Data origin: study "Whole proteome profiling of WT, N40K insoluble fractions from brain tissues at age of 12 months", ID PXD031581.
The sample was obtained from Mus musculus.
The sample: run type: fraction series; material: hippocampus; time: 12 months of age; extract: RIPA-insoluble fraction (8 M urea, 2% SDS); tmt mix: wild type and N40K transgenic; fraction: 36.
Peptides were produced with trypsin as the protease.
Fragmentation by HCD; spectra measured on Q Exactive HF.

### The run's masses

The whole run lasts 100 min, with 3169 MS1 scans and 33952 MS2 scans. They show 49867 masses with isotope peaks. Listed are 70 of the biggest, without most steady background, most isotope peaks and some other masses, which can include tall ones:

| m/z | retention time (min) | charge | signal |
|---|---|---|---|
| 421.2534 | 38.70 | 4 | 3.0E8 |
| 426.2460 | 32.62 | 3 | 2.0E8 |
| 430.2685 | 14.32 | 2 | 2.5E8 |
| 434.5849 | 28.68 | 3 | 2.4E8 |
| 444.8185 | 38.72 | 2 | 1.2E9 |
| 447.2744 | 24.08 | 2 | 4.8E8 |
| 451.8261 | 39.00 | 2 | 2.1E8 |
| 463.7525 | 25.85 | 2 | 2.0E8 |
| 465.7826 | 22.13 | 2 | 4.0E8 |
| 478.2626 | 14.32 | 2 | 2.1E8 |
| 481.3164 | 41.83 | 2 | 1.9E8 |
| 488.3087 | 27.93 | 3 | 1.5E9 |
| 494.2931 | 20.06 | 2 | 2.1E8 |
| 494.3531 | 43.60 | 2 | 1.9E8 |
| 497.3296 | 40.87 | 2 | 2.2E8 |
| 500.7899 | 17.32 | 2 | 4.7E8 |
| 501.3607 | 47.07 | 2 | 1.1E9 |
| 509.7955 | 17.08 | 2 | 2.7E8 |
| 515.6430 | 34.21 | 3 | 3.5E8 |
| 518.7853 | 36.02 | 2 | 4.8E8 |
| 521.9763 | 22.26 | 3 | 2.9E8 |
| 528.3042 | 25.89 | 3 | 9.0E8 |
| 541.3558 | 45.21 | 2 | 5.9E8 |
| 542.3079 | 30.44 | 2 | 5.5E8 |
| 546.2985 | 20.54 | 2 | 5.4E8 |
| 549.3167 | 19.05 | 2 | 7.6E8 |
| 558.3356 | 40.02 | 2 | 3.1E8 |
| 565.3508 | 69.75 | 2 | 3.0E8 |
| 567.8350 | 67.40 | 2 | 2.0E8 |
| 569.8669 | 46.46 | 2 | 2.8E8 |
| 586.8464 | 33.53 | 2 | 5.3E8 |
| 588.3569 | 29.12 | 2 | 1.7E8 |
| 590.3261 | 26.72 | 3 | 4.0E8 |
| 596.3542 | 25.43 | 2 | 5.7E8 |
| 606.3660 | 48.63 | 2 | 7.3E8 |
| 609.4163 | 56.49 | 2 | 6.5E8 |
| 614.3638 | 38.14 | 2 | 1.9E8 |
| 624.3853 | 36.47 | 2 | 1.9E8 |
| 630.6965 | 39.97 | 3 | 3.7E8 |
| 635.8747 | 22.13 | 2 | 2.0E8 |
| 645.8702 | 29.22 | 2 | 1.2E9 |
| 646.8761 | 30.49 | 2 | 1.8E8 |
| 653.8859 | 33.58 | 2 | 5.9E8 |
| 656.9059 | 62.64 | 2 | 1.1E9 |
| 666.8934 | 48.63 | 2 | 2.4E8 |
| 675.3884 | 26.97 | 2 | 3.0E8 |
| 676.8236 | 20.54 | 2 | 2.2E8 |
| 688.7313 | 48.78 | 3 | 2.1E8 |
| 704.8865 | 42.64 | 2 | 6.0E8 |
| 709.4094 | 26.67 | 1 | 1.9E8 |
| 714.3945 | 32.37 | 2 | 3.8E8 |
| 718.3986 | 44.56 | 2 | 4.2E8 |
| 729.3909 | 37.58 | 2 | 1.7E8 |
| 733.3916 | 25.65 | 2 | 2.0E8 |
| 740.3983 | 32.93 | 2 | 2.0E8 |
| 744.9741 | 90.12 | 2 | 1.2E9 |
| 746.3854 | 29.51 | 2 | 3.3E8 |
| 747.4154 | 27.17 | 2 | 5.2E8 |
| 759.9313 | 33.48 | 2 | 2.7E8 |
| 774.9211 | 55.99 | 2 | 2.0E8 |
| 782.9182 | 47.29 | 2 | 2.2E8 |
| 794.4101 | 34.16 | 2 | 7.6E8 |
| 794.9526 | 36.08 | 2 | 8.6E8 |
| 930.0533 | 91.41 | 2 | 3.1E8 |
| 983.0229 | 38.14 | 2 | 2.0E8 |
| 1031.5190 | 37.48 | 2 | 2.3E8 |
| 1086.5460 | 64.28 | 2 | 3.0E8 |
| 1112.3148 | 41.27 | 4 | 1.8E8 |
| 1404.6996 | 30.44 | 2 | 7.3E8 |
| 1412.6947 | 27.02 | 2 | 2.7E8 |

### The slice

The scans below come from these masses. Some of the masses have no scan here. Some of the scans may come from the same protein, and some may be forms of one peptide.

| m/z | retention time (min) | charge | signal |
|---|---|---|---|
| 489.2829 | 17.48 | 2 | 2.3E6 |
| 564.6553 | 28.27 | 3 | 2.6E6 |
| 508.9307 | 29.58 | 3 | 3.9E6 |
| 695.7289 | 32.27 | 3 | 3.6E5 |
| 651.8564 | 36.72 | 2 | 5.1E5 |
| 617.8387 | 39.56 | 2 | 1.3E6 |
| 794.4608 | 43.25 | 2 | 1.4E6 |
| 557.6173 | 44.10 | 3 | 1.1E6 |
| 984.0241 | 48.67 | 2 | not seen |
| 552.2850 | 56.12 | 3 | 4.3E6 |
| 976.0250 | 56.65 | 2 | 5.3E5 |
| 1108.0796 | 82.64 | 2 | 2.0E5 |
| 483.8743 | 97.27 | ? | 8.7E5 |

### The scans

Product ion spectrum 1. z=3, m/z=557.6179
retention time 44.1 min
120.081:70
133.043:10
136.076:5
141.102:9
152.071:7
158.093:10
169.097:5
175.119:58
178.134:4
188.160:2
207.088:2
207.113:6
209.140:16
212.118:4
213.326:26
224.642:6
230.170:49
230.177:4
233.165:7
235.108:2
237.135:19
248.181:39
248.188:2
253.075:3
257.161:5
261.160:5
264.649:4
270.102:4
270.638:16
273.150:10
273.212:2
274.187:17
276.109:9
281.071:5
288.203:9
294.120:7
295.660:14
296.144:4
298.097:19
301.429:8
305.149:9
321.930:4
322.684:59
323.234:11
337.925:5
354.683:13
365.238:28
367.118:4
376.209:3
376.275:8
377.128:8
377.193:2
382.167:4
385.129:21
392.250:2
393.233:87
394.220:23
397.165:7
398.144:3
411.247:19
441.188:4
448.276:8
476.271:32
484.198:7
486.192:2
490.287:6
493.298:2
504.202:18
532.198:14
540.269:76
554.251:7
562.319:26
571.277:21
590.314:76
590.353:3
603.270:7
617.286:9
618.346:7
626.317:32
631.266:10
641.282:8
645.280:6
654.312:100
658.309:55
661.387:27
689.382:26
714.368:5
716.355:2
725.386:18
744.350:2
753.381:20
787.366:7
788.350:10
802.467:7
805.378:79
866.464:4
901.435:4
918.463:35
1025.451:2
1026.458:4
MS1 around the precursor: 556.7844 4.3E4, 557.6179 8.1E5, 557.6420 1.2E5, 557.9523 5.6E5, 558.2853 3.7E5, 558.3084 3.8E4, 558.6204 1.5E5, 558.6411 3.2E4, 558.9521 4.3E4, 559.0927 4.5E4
Candidates, best first:
#1 (tmt)-YM(ox)NVLFSC(cam)HVR, almost certain, 99%
Protein: Unconventional myosin-Id (Myo1d, Q5SYD0)
Matched peaks: {"175.119": "y1", "274.187": "y2", "411.247": "y3", "571.277": "y4", "658.309": "y5", "805.378": "y6", "918.463": "y7", "393.233": "b1", "540.269": "b2", "654.312": "b3", "753.381": "b4", "866.464": "b5", "158.093": "y1-NH3", "257.161": "y2-NH3", "394.220": "y3-NH3", "554.251": "y4-NH3", "641.282": "y5-NH3", "787.366": "y6-H2O", "788.350": "y6-NH3", "901.435": "y7-NH3", "476.271": "b2-CH4SO", "590.314": "b3-CH4SO", "689.382": "b4-CH4SO", "802.467": "b5-CH4SO", "365.238": "a1", "626.317": "a3", "725.386": "a4", "207.113": "int FS-CO", "209.140": "int HV-CO", "233.165": "int LF-CO", "235.108": "int FS", "237.135": "int HV", "261.160": "int LF", "270.102": "int C(cam)H-CO", "298.097": "int C(cam)H", "367.118": "int SC(cam)H-H2O", "385.129": "int SC(cam)H", "397.165": "int C(cam)HV", "484.198": "int SC(cam)HV", "532.198": "int FSC(cam)H", "120.081": "imm. F", "133.043": "imm. C(cam)", "136.076": "imm. Y", "230.170": "cleaved tag"}

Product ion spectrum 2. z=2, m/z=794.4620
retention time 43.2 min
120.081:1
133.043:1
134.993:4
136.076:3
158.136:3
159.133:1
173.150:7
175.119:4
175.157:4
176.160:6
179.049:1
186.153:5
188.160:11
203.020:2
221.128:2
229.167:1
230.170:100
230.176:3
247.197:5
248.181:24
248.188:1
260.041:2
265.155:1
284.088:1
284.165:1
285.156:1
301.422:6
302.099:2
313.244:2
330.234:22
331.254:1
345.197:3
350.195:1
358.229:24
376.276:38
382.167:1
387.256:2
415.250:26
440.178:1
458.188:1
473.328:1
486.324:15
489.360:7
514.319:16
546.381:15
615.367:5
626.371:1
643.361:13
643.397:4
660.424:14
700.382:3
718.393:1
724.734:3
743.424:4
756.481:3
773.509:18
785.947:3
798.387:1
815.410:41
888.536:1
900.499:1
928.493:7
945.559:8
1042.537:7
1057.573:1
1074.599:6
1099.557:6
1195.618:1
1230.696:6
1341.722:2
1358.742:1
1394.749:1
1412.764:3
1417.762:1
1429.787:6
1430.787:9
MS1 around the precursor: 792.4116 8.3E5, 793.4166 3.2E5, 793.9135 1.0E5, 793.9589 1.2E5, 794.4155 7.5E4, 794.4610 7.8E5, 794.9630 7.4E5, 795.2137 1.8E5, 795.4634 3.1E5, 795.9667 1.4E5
Candidates, best first:
#1 (tmt)-QGVEGDINGLK(tmt), almost certain, 99%
Protein: Keratin, type I cytoskeletal 9 (Krt9, Q6RHW0) (or a close relative), a common contaminant
Matched peaks: {"376.276": "y1", "489.360": "y2", "546.381": "y3", "660.424": "y4", "773.509": "y5", "387.256": "y5++", "888.536": "y6", "945.559": "y7", "1074.599": "y8", "1230.696": "y10", "358.229": "b1", "415.250": "b2", "514.319": "b3", "643.361": "b4", "700.382": "b5", "815.410": "b6", "928.493": "b7", "1042.537": "b8", "1099.557": "b9", "643.397": "y4-NH3", "756.481": "y5-NH3", "1057.573": "y8-NH3", "798.387": "b6-NH3", "1195.618": "b10-NH3", "330.234": "a1", "486.324": "a3", "615.367": "a4", "900.499": "a7", "785.947": "parent-NH3++", "284.088": "int EGD-H2O", "285.156": "int ING", "302.099": "int EGD", "230.170": "cleaved tag"}

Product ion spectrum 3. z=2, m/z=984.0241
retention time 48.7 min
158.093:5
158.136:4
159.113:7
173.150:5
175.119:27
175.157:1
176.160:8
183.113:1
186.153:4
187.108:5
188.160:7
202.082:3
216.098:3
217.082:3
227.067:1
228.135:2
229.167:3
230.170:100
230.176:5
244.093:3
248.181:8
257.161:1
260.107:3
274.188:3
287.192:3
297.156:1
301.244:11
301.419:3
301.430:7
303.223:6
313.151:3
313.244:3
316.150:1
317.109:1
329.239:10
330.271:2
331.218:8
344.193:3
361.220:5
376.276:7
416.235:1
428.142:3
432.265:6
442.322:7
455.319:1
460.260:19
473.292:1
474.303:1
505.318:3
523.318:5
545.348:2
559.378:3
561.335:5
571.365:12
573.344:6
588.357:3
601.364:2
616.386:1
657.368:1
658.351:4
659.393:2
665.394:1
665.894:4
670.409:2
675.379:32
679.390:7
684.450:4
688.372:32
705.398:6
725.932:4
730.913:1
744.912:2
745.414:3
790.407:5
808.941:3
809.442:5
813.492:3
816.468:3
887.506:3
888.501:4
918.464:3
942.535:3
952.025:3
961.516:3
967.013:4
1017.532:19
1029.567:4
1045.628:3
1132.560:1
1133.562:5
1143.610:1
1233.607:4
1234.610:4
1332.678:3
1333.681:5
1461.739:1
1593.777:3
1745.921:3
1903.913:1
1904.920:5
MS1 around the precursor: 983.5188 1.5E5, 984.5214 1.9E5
Candidates, best first:
#1 (tmt)-VLELEESNTAM(ox)EK(tmt), highly likely, 90%
Protein: Keratin, type I cytoskeletal 9 (Krt9, Q6RHW0) (or a close relative), a common contaminant
Matched peaks: {"376.276": "y1", "505.318": "y2", "329.239": "b1", "442.322": "b2", "571.365": "b3", "684.450": "b4", "813.492": "b5", "942.535": "b6", "1029.567": "b7", "1143.610": "b8", "588.357": "y3-CH4SO", "659.393": "y4-CH4SO", "961.516": "y7-CH4SO", "301.244": "a1", "952.025": "parent-CH4SO++", "230.170": "cleaved tag"}
Another precursor seems to contribute: (tmt)-TEIDK(tmt)PSQMQVTDVQDNSISVR/3 at m/z 983.52, with y1 175.119, y2 274.188, y3 361.220, b2 460.260, y4 474.303, y5 561.335, b3 573.344, y6 675.379, b4 688.372, y7 790.407, y8 918.464, y9 1017.532, b5 1045.628, y10 1132.560, y11 1233.607, y12 1332.678, y17 1903.913

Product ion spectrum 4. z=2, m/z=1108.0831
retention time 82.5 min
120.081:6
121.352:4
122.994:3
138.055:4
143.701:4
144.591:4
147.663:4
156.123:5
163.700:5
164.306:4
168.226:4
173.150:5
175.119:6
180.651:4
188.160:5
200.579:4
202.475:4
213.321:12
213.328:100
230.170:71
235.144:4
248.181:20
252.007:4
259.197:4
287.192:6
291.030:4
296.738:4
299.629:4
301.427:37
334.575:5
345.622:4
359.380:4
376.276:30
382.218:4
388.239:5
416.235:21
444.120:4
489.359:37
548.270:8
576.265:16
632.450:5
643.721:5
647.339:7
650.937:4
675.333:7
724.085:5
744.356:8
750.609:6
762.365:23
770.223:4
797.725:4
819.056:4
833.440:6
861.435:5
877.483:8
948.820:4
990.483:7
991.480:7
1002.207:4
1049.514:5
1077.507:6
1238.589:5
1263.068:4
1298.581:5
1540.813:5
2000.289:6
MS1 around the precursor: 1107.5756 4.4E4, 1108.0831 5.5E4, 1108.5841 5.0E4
Candidates, best first:
#1 (tmt)-GEC(cam)VSVESFISGEDIK(tmt) via the M+1 peak, highly likely, 90%
Protein: Signal-induced proliferation-associated 1-like protein 1 (Sipa1l1, Q8C0T5)
Matched peaks: {"376.276": "y1", "489.359": "y2", "877.483": "y6", "287.192": "b1", "416.235": "b2", "576.265": "b3", "675.333": "b4", "762.365": "b5", "861.435": "b6", "990.483": "b7", "1077.507": "b8", "744.356": "b5-H2O", "259.197": "a1", "388.239": "a2", "548.270": "a3", "647.339": "a4", "833.440": "a6", "1049.514": "a8", "120.081": "imm. F", "230.170": "cleaved tag", "991.480": "b7 M+1"}

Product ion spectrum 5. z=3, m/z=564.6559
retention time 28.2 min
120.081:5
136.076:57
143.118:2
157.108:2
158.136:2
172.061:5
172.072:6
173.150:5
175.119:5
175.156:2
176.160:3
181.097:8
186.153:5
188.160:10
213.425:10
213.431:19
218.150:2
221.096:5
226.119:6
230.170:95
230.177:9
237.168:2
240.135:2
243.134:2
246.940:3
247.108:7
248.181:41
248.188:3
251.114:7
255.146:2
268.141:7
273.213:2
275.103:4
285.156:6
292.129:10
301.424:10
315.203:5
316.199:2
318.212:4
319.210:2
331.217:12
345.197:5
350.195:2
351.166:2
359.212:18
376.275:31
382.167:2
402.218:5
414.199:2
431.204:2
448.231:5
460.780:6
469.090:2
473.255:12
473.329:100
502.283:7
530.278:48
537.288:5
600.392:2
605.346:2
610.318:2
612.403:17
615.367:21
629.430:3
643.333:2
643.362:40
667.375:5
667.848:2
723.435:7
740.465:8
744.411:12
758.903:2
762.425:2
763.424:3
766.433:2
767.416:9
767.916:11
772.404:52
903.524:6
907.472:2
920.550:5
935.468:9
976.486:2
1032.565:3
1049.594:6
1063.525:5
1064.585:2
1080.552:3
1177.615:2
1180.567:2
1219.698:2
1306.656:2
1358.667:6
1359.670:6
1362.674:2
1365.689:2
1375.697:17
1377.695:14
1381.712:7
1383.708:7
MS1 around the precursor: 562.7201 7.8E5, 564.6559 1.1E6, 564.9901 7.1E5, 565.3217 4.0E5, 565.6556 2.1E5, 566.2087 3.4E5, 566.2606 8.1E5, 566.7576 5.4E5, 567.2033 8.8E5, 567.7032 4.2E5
Candidates, best first:
#1 (tmt)-ENGLEYQRPK(tmt), almost certain, 99%
Protein: Junctophilin-3 (Jph3, Q9ET77)
Matched peaks: {"376.275": "y1", "473.329": "y2", "237.168": "y2++", "629.430": "y3", "920.550": "y5", "460.780": "y5++", "1049.594": "y6", "1219.698": "y8", "667.375": "y9++", "359.212": "b1", "473.255": "b2", "530.278": "b3", "643.362": "b4", "772.404": "b5", "935.468": "b6", "1063.525": "b7", "610.318": "b8++", "612.403": "y3-NH3", "740.465": "y4-NH3", "903.524": "y5-NH3", "1032.565": "y6-NH3", "331.217": "a1", "502.283": "a3", "615.367": "a4", "744.411": "a5", "907.472": "a6", "172.072": "int NG", "243.134": "int LE", "285.156": "int NGL", "292.129": "int YQ", "414.199": "int NGLE", "448.231": "int YQR", "136.076": "imm. Y", "230.170": "cleaved tag"}

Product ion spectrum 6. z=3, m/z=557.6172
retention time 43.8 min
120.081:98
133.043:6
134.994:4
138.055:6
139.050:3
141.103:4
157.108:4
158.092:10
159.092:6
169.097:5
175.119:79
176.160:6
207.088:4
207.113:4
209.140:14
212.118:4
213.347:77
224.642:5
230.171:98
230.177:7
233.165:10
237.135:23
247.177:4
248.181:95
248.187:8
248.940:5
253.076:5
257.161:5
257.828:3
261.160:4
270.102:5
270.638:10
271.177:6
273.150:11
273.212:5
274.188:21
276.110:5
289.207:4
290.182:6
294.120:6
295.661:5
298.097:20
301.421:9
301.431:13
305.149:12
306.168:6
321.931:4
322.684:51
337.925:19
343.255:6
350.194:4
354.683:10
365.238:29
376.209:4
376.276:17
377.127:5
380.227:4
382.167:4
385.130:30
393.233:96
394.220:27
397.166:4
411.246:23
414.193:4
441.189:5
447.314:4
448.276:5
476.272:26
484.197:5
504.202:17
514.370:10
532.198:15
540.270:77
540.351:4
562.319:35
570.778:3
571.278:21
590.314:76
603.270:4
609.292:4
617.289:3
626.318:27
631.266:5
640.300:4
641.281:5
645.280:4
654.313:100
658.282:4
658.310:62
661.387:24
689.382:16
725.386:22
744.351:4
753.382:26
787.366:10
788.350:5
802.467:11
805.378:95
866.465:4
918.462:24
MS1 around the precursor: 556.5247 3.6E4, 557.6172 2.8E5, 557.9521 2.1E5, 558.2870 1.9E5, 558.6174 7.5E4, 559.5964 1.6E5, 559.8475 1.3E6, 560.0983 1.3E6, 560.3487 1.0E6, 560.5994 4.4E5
Same precursor as scan 1 and at about the same time. Shared peaks include that scan's b5, y1, y2, y3, y4, y5, y6 and y7.
Candidates, best first:
#1 (tmt)-YM(ox)NVLFSC(cam)HVR, almost certain, 99%
Protein: Unconventional myosin-Id (Myo1d, Q5SYD0)
Matched peaks: {"175.119": "y1", "274.188": "y2", "411.246": "y3", "571.278": "y4", "658.310": "y5", "805.378": "y6", "918.462": "y7", "393.233": "b1", "540.270": "b2", "654.313": "b3", "753.382": "b4", "866.465": "b5", "157.108": "y1-H2O", "158.092": "y1-NH3", "257.161": "y2-NH3", "394.220": "y3-NH3", "640.300": "y5-H2O", "641.281": "y5-NH3", "787.366": "y6-H2O", "788.350": "y6-NH3", "476.272": "b2-CH4SO", "590.314": "b3-CH4SO", "689.382": "b4-CH4SO", "802.467": "b5-CH4SO", "365.238": "a1", "626.318": "a3", "725.386": "a4", "209.140": "int HV-CO", "233.165": "int LF-CO", "237.135": "int HV", "261.160": "int LF", "270.102": "int C(cam)H-CO", "298.097": "int C(cam)H", "385.130": "int SC(cam)H", "397.166": "int C(cam)HV", "484.197": "int SC(cam)HV", "532.198": "int FSC(cam)H", "120.081": "imm. F", "133.043": "imm. C(cam)", "230.171": "cleaved tag"}

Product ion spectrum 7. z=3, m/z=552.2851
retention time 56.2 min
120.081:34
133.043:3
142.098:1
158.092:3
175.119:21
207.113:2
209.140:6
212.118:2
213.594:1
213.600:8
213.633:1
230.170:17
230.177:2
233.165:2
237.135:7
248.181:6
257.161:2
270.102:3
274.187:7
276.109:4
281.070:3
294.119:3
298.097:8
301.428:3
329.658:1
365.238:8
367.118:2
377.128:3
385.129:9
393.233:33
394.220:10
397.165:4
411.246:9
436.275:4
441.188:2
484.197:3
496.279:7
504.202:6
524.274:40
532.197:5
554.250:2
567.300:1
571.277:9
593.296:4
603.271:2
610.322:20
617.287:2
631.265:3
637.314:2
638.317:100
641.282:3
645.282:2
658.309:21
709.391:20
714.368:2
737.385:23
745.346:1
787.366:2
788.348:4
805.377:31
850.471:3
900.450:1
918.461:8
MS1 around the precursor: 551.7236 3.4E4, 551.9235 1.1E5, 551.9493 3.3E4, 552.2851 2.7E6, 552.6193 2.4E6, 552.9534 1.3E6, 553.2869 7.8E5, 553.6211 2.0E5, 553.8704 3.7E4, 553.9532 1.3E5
Relative to scan 6, this peptide measures about 16.00 Da lighter. Recurring here: that scan's b1, y1, y2, y3, y4, y5, y6 and y7. Shifted by that mass: that scan's b2 to 524.274, b3 to 638.317, b4 to 737.385, b5 to 850.471.
Candidates, best first:
#1 (tmt)-YMNVLFSC(cam)HVR, almost certain, 99%
Protein: Unconventional myosin-Id (Myo1d, Q5SYD0)
Matched peaks: {"175.119": "y1", "274.187": "y2", "411.246": "y3", "571.277": "y4", "658.309": "y5", "329.658": "y5++", "805.377": "y6", "918.461": "y7", "393.233": "b1", "524.274": "b2", "638.317": "b3", "737.385": "b4", "850.471": "b5", "158.092": "y1-NH3", "257.161": "y2-NH3", "394.220": "y3-NH3", "554.250": "y4-NH3", "641.282": "y5-NH3", "787.366": "y6-H2O", "788.348": "y6-NH3", "900.450": "y7-H2O", "365.238": "a1", "496.279": "a2", "610.322": "a3", "709.391": "a4", "209.140": "int HV-CO", "237.135": "int HV", "270.102": "int C(cam)H-CO", "298.097": "int C(cam)H", "367.118": "int SC(cam)H-H2O", "385.129": "int SC(cam)H", "397.165": "int C(cam)HV", "484.197": "int SC(cam)HV", "532.197": "int FSC(cam)H", "120.081": "imm. F", "133.043": "imm. C(cam)", "230.170": "cleaved tag"}

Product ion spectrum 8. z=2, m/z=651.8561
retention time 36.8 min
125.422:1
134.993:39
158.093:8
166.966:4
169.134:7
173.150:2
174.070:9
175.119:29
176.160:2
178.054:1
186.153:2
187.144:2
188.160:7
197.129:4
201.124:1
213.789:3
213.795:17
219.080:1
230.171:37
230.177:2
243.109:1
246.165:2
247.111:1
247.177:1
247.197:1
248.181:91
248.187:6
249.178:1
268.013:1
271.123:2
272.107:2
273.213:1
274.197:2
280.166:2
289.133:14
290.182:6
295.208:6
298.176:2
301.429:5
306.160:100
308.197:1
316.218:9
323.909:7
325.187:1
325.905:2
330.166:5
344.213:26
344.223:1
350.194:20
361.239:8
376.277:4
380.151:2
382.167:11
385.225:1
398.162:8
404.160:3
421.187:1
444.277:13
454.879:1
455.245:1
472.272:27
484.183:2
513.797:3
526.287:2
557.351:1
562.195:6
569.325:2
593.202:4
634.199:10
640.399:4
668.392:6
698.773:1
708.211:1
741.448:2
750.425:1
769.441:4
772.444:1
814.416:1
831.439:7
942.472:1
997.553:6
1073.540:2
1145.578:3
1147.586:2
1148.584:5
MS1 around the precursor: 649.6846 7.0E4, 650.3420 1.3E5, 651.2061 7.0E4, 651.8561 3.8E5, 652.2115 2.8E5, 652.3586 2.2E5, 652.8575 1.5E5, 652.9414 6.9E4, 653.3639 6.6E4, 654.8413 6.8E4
Candidates, best first:
#1 (tmt)-NQPVTLDMR, almost certain, 99%
Protein: Nucleotidyltransferase MB21D2 (Mb21d2, Q8C525)
Matched peaks: {"175.119": "y1", "306.160": "y2", "421.187": "y3", "831.439": "y7", "344.213": "b1", "472.272": "b2", "569.325": "b3", "668.392": "b4", "769.441": "b5", "997.553": "b7", "158.093": "y1-NH3", "289.133": "y2-NH3", "404.160": "y3-NH3", "814.416": "y7-NH3", "942.472": "y8-NH3", "455.245": "b2-NH3", "316.218": "a1", "444.277": "a2", "640.399": "a4", "741.448": "a5", "280.166": "int PVT-H2O", "298.176": "int PVT", "325.187": "int QPV", "330.166": "int TLD", "526.287": "int PVTLD", "230.171": "cleaved tag"}

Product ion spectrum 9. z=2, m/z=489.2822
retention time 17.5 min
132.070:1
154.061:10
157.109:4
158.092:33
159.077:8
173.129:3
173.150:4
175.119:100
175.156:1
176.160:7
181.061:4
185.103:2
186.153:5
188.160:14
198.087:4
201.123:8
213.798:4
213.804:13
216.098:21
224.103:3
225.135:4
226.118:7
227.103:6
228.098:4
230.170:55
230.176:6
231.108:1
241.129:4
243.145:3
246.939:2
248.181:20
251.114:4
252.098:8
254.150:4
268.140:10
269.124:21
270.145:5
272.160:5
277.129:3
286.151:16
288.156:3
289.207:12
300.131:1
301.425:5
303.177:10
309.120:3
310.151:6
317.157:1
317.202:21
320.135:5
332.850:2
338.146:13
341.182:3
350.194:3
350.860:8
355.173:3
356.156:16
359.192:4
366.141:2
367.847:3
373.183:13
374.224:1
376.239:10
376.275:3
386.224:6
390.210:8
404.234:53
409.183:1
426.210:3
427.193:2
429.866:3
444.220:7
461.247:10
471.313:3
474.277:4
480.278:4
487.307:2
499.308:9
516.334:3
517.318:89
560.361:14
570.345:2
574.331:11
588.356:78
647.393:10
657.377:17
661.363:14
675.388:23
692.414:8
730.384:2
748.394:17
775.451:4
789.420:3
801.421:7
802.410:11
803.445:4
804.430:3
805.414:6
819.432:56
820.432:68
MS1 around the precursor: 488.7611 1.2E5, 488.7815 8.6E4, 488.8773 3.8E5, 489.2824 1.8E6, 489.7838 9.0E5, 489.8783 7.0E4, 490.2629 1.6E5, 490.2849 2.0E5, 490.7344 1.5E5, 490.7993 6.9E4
Candidates, best first:
#1 (tmt)-SSLASQR, almost certain, 99%
Protein: Junctophilin-3 (Jph3, Q9ET77)
Matched peaks: {"175.119": "y1", "303.177": "y2", "390.210": "y3", "461.247": "y4", "574.331": "y5", "661.363": "y6", "317.202": "b1", "404.234": "b2", "517.318": "b3", "588.356": "b4", "675.388": "b5", "803.445": "b6", "157.109": "y1-H2O", "158.092": "y1-NH3", "286.151": "y2-NH3", "373.183": "y3-NH3", "444.220": "y4-NH3", "386.224": "b2-H2O", "499.308": "b3-H2O", "570.345": "b4-H2O", "657.377": "b5-H2O", "289.207": "a1", "376.239": "a2", "560.361": "a4", "647.393": "a5", "775.451": "a6", "480.278": "parent-H2O++", "159.077": "int AS", "173.129": "int SL-CO", "198.087": "int SQ-H2O", "201.123": "int SL", "216.098": "int SQ", "254.150": "int SLA-H2O", "272.160": "int SLA", "359.192": "int SLAS", "230.170": "cleaved tag"}

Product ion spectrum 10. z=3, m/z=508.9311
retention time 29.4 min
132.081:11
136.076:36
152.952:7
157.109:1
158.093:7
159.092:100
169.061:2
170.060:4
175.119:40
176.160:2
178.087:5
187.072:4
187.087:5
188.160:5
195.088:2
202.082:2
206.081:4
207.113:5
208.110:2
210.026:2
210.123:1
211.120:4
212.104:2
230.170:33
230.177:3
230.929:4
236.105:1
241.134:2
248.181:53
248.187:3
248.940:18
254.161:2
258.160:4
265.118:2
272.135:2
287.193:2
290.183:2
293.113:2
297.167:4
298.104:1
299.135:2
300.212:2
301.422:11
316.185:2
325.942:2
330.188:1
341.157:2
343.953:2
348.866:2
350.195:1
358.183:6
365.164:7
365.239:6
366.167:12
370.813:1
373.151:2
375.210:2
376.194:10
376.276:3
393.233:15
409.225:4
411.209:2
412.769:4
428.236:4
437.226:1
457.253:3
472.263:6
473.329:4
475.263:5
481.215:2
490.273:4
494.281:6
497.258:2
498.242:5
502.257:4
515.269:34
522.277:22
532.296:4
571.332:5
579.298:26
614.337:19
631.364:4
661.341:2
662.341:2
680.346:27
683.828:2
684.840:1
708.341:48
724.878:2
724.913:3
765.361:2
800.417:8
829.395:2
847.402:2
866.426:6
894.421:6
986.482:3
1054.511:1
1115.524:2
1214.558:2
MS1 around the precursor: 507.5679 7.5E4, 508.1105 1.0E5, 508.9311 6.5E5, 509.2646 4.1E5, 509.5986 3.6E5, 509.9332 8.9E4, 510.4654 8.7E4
Candidates, best first:
#1 (tmt)-YEGEWVSNRR, almost certain, 99%
Protein: Junctophilin-3 (Jph3, Q9ET77)
Matched peaks: {"175.119": "y1", "532.296": "y4", "631.364": "y5", "316.185": "y5++", "409.225": "y6++", "502.257": "y8++", "393.233": "b1", "522.277": "b2", "579.298": "b3", "708.341": "b4", "894.421": "b5", "157.109": "y1-H2O", "158.093": "y1-NH3", "428.236": "y3-NH3", "515.269": "y4-NH3", "614.337": "y5-NH3", "800.417": "y6-NH3", "986.482": "y8-NH3", "1115.524": "y9-NH3", "365.239": "a1", "494.281": "a2", "680.346": "a4", "866.426": "a5", "169.061": "int EG-H2O", "187.072": "int EG", "202.082": "int SN", "358.183": "int SNR", "373.151": "int GEW", "457.253": "int VSNR", "136.076": "imm. Y", "159.092": "imm. W", "230.170": "cleaved tag"}

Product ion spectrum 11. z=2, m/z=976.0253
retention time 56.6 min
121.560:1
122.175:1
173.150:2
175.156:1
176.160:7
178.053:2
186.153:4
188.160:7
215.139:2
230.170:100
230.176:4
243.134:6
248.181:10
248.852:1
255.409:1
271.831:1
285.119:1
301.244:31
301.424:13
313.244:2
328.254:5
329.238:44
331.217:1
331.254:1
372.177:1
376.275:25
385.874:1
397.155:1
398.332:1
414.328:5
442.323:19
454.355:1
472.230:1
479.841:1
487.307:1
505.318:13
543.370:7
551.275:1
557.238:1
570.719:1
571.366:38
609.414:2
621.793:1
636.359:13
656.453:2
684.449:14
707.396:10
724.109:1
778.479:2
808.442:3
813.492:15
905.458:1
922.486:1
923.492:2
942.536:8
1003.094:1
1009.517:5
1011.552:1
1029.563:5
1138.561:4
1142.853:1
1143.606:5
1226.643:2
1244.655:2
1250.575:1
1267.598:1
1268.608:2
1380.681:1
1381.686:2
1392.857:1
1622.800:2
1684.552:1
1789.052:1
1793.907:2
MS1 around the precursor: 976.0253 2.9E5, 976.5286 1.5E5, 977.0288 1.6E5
Compared with scan 3, this peptide measures about 16.00 Da lighter. The peaks in common include scan 3's b3, b4, b5, b6, b7, b8, y1 and y2.
Candidates, best first:
#1 (tmt)-VLELEESNTAMEK(tmt), almost certain, 99%
Protein: Keratin, type I cytoskeletal 9 (Krt9, Q6RHW0) (or a close relative), a common contaminant
Matched peaks: {"376.275": "y1", "505.318": "y2", "636.359": "y3", "707.396": "y4", "808.442": "y5", "922.486": "y6", "1009.517": "y7", "1138.561": "y8", "1267.598": "y9", "1380.681": "y10", "1622.800": "y12", "329.238": "b1", "442.323": "b2", "571.366": "b3", "684.449": "b4", "813.492": "b5", "942.536": "b6", "1029.563": "b7", "1143.606": "b8", "1244.655": "b9", "487.307": "y2-H2O", "905.458": "y6-NH3", "1250.575": "y9-NH3", "1011.552": "b7-H2O", "1226.643": "b9-H2O", "301.244": "a1", "414.328": "a2", "543.370": "a3", "656.453": "a4", "215.139": "int LE-CO", "243.134": "int LE", "372.177": "int ELE", "230.170": "cleaved tag", "1268.608": "y9 M+1", "1381.686": "y10 M+1"}

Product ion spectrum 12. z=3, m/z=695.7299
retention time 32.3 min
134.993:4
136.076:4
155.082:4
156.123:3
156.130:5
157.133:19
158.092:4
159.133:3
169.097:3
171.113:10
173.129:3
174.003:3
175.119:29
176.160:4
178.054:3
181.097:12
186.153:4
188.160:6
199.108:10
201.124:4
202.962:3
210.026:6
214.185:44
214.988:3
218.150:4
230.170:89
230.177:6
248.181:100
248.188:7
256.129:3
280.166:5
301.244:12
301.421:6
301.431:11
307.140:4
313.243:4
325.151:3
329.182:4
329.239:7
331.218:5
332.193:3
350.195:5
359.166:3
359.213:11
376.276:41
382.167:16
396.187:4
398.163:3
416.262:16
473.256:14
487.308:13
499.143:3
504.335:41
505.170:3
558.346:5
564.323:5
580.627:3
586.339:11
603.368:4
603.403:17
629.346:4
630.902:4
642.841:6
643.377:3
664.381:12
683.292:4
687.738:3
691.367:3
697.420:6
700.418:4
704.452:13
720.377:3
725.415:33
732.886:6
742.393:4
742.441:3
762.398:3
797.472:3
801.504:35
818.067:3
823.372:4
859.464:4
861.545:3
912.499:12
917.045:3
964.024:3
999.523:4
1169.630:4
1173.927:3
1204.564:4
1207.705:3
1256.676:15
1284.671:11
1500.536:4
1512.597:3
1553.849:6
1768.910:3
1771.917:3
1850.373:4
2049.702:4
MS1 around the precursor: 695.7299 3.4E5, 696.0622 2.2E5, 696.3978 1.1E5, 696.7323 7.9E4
Candidates, best first:
#1 (tmt)-ENLRPASSAEPTVQK(tmt), almost certain, 99%
Protein: Junctophilin-3 (Jph3, Q9ET77)
Matched peaks: {"376.276": "y1", "504.335": "y2", "603.403": "y3", "704.452": "y4", "801.504": "y5", "359.213": "b1", "473.256": "b2", "586.339": "b3", "742.441": "b4", "1284.671": "b10", "642.841": "b10++", "691.367": "b11++", "487.308": "y2-NH3", "725.415": "b4-NH3", "732.886": "b12-H2O++", "331.218": "a1", "558.346": "a3", "1256.676": "a10", "256.129": "int PAS", "329.182": "int TVQ", "230.170": "cleaved tag"}

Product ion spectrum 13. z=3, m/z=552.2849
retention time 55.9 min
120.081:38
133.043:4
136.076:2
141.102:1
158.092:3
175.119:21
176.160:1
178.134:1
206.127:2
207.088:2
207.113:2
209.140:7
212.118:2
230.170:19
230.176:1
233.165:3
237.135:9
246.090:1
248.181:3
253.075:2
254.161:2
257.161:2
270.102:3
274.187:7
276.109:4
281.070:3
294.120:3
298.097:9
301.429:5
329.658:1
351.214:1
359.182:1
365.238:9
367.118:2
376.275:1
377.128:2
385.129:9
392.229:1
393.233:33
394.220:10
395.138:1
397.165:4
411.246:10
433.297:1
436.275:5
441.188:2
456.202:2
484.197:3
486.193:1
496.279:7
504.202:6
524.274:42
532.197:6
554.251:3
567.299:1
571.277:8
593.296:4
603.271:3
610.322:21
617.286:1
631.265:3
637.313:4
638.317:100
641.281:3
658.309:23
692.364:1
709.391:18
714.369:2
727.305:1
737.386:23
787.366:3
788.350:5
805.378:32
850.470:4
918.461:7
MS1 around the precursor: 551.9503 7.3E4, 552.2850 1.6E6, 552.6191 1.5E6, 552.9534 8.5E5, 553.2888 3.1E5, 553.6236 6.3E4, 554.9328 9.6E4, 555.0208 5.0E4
Same precursor as scan 7 and at about the same time. The peaks in common include scan 7's y1, y2, y3, y4, y5, y5++, y6 and y7.
Candidates, best first:
#1 (tmt)-YMNVLFSC(cam)HVR, almost certain, 99%
Protein: Unconventional myosin-Id (Myo1d, Q5SYD0)
Matched peaks: {"175.119": "y1", "274.187": "y2", "411.246": "y3", "206.127": "y3++", "571.277": "y4", "658.309": "y5", "329.658": "y5++", "805.378": "y6", "918.461": "y7", "393.233": "b1", "524.274": "b2", "638.317": "b3", "737.386": "b4", "850.470": "b5", "158.092": "y1-NH3", "257.161": "y2-NH3", "394.220": "y3-NH3", "554.251": "y4-NH3", "641.281": "y5-NH3", "787.366": "y6-H2O", "788.350": "y6-NH3", "365.238": "a1", "496.279": "a2", "610.322": "a3", "709.391": "a4", "209.140": "int HV-CO", "237.135": "int HV", "246.090": "int MN", "270.102": "int C(cam)H-CO", "298.097": "int C(cam)H", "367.118": "int SC(cam)H-H2O", "377.128": "int FSC(cam)-H2O", "385.129": "int SC(cam)H", "395.138": "int FSC(cam)", "397.165": "int C(cam)HV", "484.197": "int SC(cam)HV", "532.197": "int FSC(cam)H", "120.081": "imm. F", "133.043": "imm. C(cam)", "136.076": "imm. Y", "230.170": "cleaved tag"}

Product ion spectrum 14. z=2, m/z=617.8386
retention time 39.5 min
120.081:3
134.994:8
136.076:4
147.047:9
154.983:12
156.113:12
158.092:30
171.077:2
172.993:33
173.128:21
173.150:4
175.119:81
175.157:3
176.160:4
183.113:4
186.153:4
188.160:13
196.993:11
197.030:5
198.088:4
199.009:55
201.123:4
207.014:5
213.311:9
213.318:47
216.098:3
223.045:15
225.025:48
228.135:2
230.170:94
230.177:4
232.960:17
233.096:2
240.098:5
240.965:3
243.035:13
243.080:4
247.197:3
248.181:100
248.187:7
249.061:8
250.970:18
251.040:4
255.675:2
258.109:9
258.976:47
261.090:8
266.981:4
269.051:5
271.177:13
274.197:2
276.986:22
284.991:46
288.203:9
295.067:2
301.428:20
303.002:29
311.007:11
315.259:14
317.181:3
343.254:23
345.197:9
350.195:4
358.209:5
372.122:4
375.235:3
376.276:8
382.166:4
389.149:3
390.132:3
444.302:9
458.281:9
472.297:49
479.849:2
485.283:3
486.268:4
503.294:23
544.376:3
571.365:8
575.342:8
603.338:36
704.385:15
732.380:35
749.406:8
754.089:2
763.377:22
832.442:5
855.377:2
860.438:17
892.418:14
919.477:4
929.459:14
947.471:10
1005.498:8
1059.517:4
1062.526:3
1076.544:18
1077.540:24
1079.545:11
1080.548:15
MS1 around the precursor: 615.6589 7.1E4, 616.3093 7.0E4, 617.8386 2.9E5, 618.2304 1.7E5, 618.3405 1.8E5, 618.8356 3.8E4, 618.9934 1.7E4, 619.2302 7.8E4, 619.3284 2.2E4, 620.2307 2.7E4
Candidates, best first:
#1 (tmt)-LEMEQSLR, almost certain, 99%
Protein: Keratin, type I cytoskeletal 9 (Krt9, Q6RHW0) (or a close relative), a common contaminant
Matched peaks: {"175.119": "y1", "288.203": "y2", "375.235": "y3", "503.294": "y4", "763.377": "y6", "892.418": "y7", "343.254": "b1", "472.297": "b2", "603.338": "b3", "732.380": "b4", "860.438": "b5", "947.471": "b6", "158.092": "y1-NH3", "271.177": "y2-NH3", "358.209": "y3-NH3", "485.283": "y4-H2O", "486.268": "y4-NH3", "929.459": "b6-H2O", "315.259": "a1", "444.302": "a2", "575.342": "a3", "704.385": "a4", "832.442": "a5", "919.477": "a6", "372.122": "int EME-H2O", "389.149": "int MEQ", "390.132": "int EME", "230.170": "cleaved tag"}

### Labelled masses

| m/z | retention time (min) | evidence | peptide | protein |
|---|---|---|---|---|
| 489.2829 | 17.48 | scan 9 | (tmt)-SSLASQR | Jph3 |
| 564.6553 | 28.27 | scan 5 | (tmt)-ENGLEYQRPK(tmt) | Jph3 |
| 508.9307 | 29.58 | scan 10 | (tmt)-YEGEWVSNRR | Jph3 |
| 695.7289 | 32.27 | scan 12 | (tmt)-ENLRPASSAEPTVQK(tmt) | Jph3 |
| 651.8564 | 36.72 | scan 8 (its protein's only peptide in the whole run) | (tmt)-NQPVTLDMR | Mb21d2 (rests on one peptide) |
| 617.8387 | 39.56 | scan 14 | (tmt)-LEMEQSLR | Krt9 (or a close relative), a contaminant |
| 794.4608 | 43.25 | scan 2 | (tmt)-QGVEGDINGLK(tmt) | Krt9 (or a close relative), a contaminant |
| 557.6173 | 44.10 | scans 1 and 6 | (tmt)-YM(ox)NVLFSC(cam)HVR | Myo1d |
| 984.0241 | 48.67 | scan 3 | (tmt)-VLELEESNTAM(ox)EK(tmt) | Krt9 (or a close relative), a contaminant |
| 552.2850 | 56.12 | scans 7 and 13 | (tmt)-YMNVLFSC(cam)HVR | Myo1d |
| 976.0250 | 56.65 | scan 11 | (tmt)-VLELEESNTAMEK(tmt) | Krt9 (or a close relative), a contaminant |
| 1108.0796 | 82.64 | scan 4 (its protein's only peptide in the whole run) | (tmt)-GEC(cam)VSVESFISGEDIK(tmt) via the M+1 peak | Sipa1l1 (rests on one peptide) |
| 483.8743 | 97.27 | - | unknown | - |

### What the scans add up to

- Scans 2, 3, 11 and 14: 3 peptides of Keratin, type I cytoskeletal 9 (Krt9, Q6RHW0), a common contaminant. These scans cover residues 149-161 and 221-239 of its 743 residues.
- Scans 5, 9, 10 and 12: 4 peptides of Junctophilin-3 (Jph3, Q9ET77). These scans cover residues 232-238, 311-320, 427-436 and 658-672 of its 744 residues.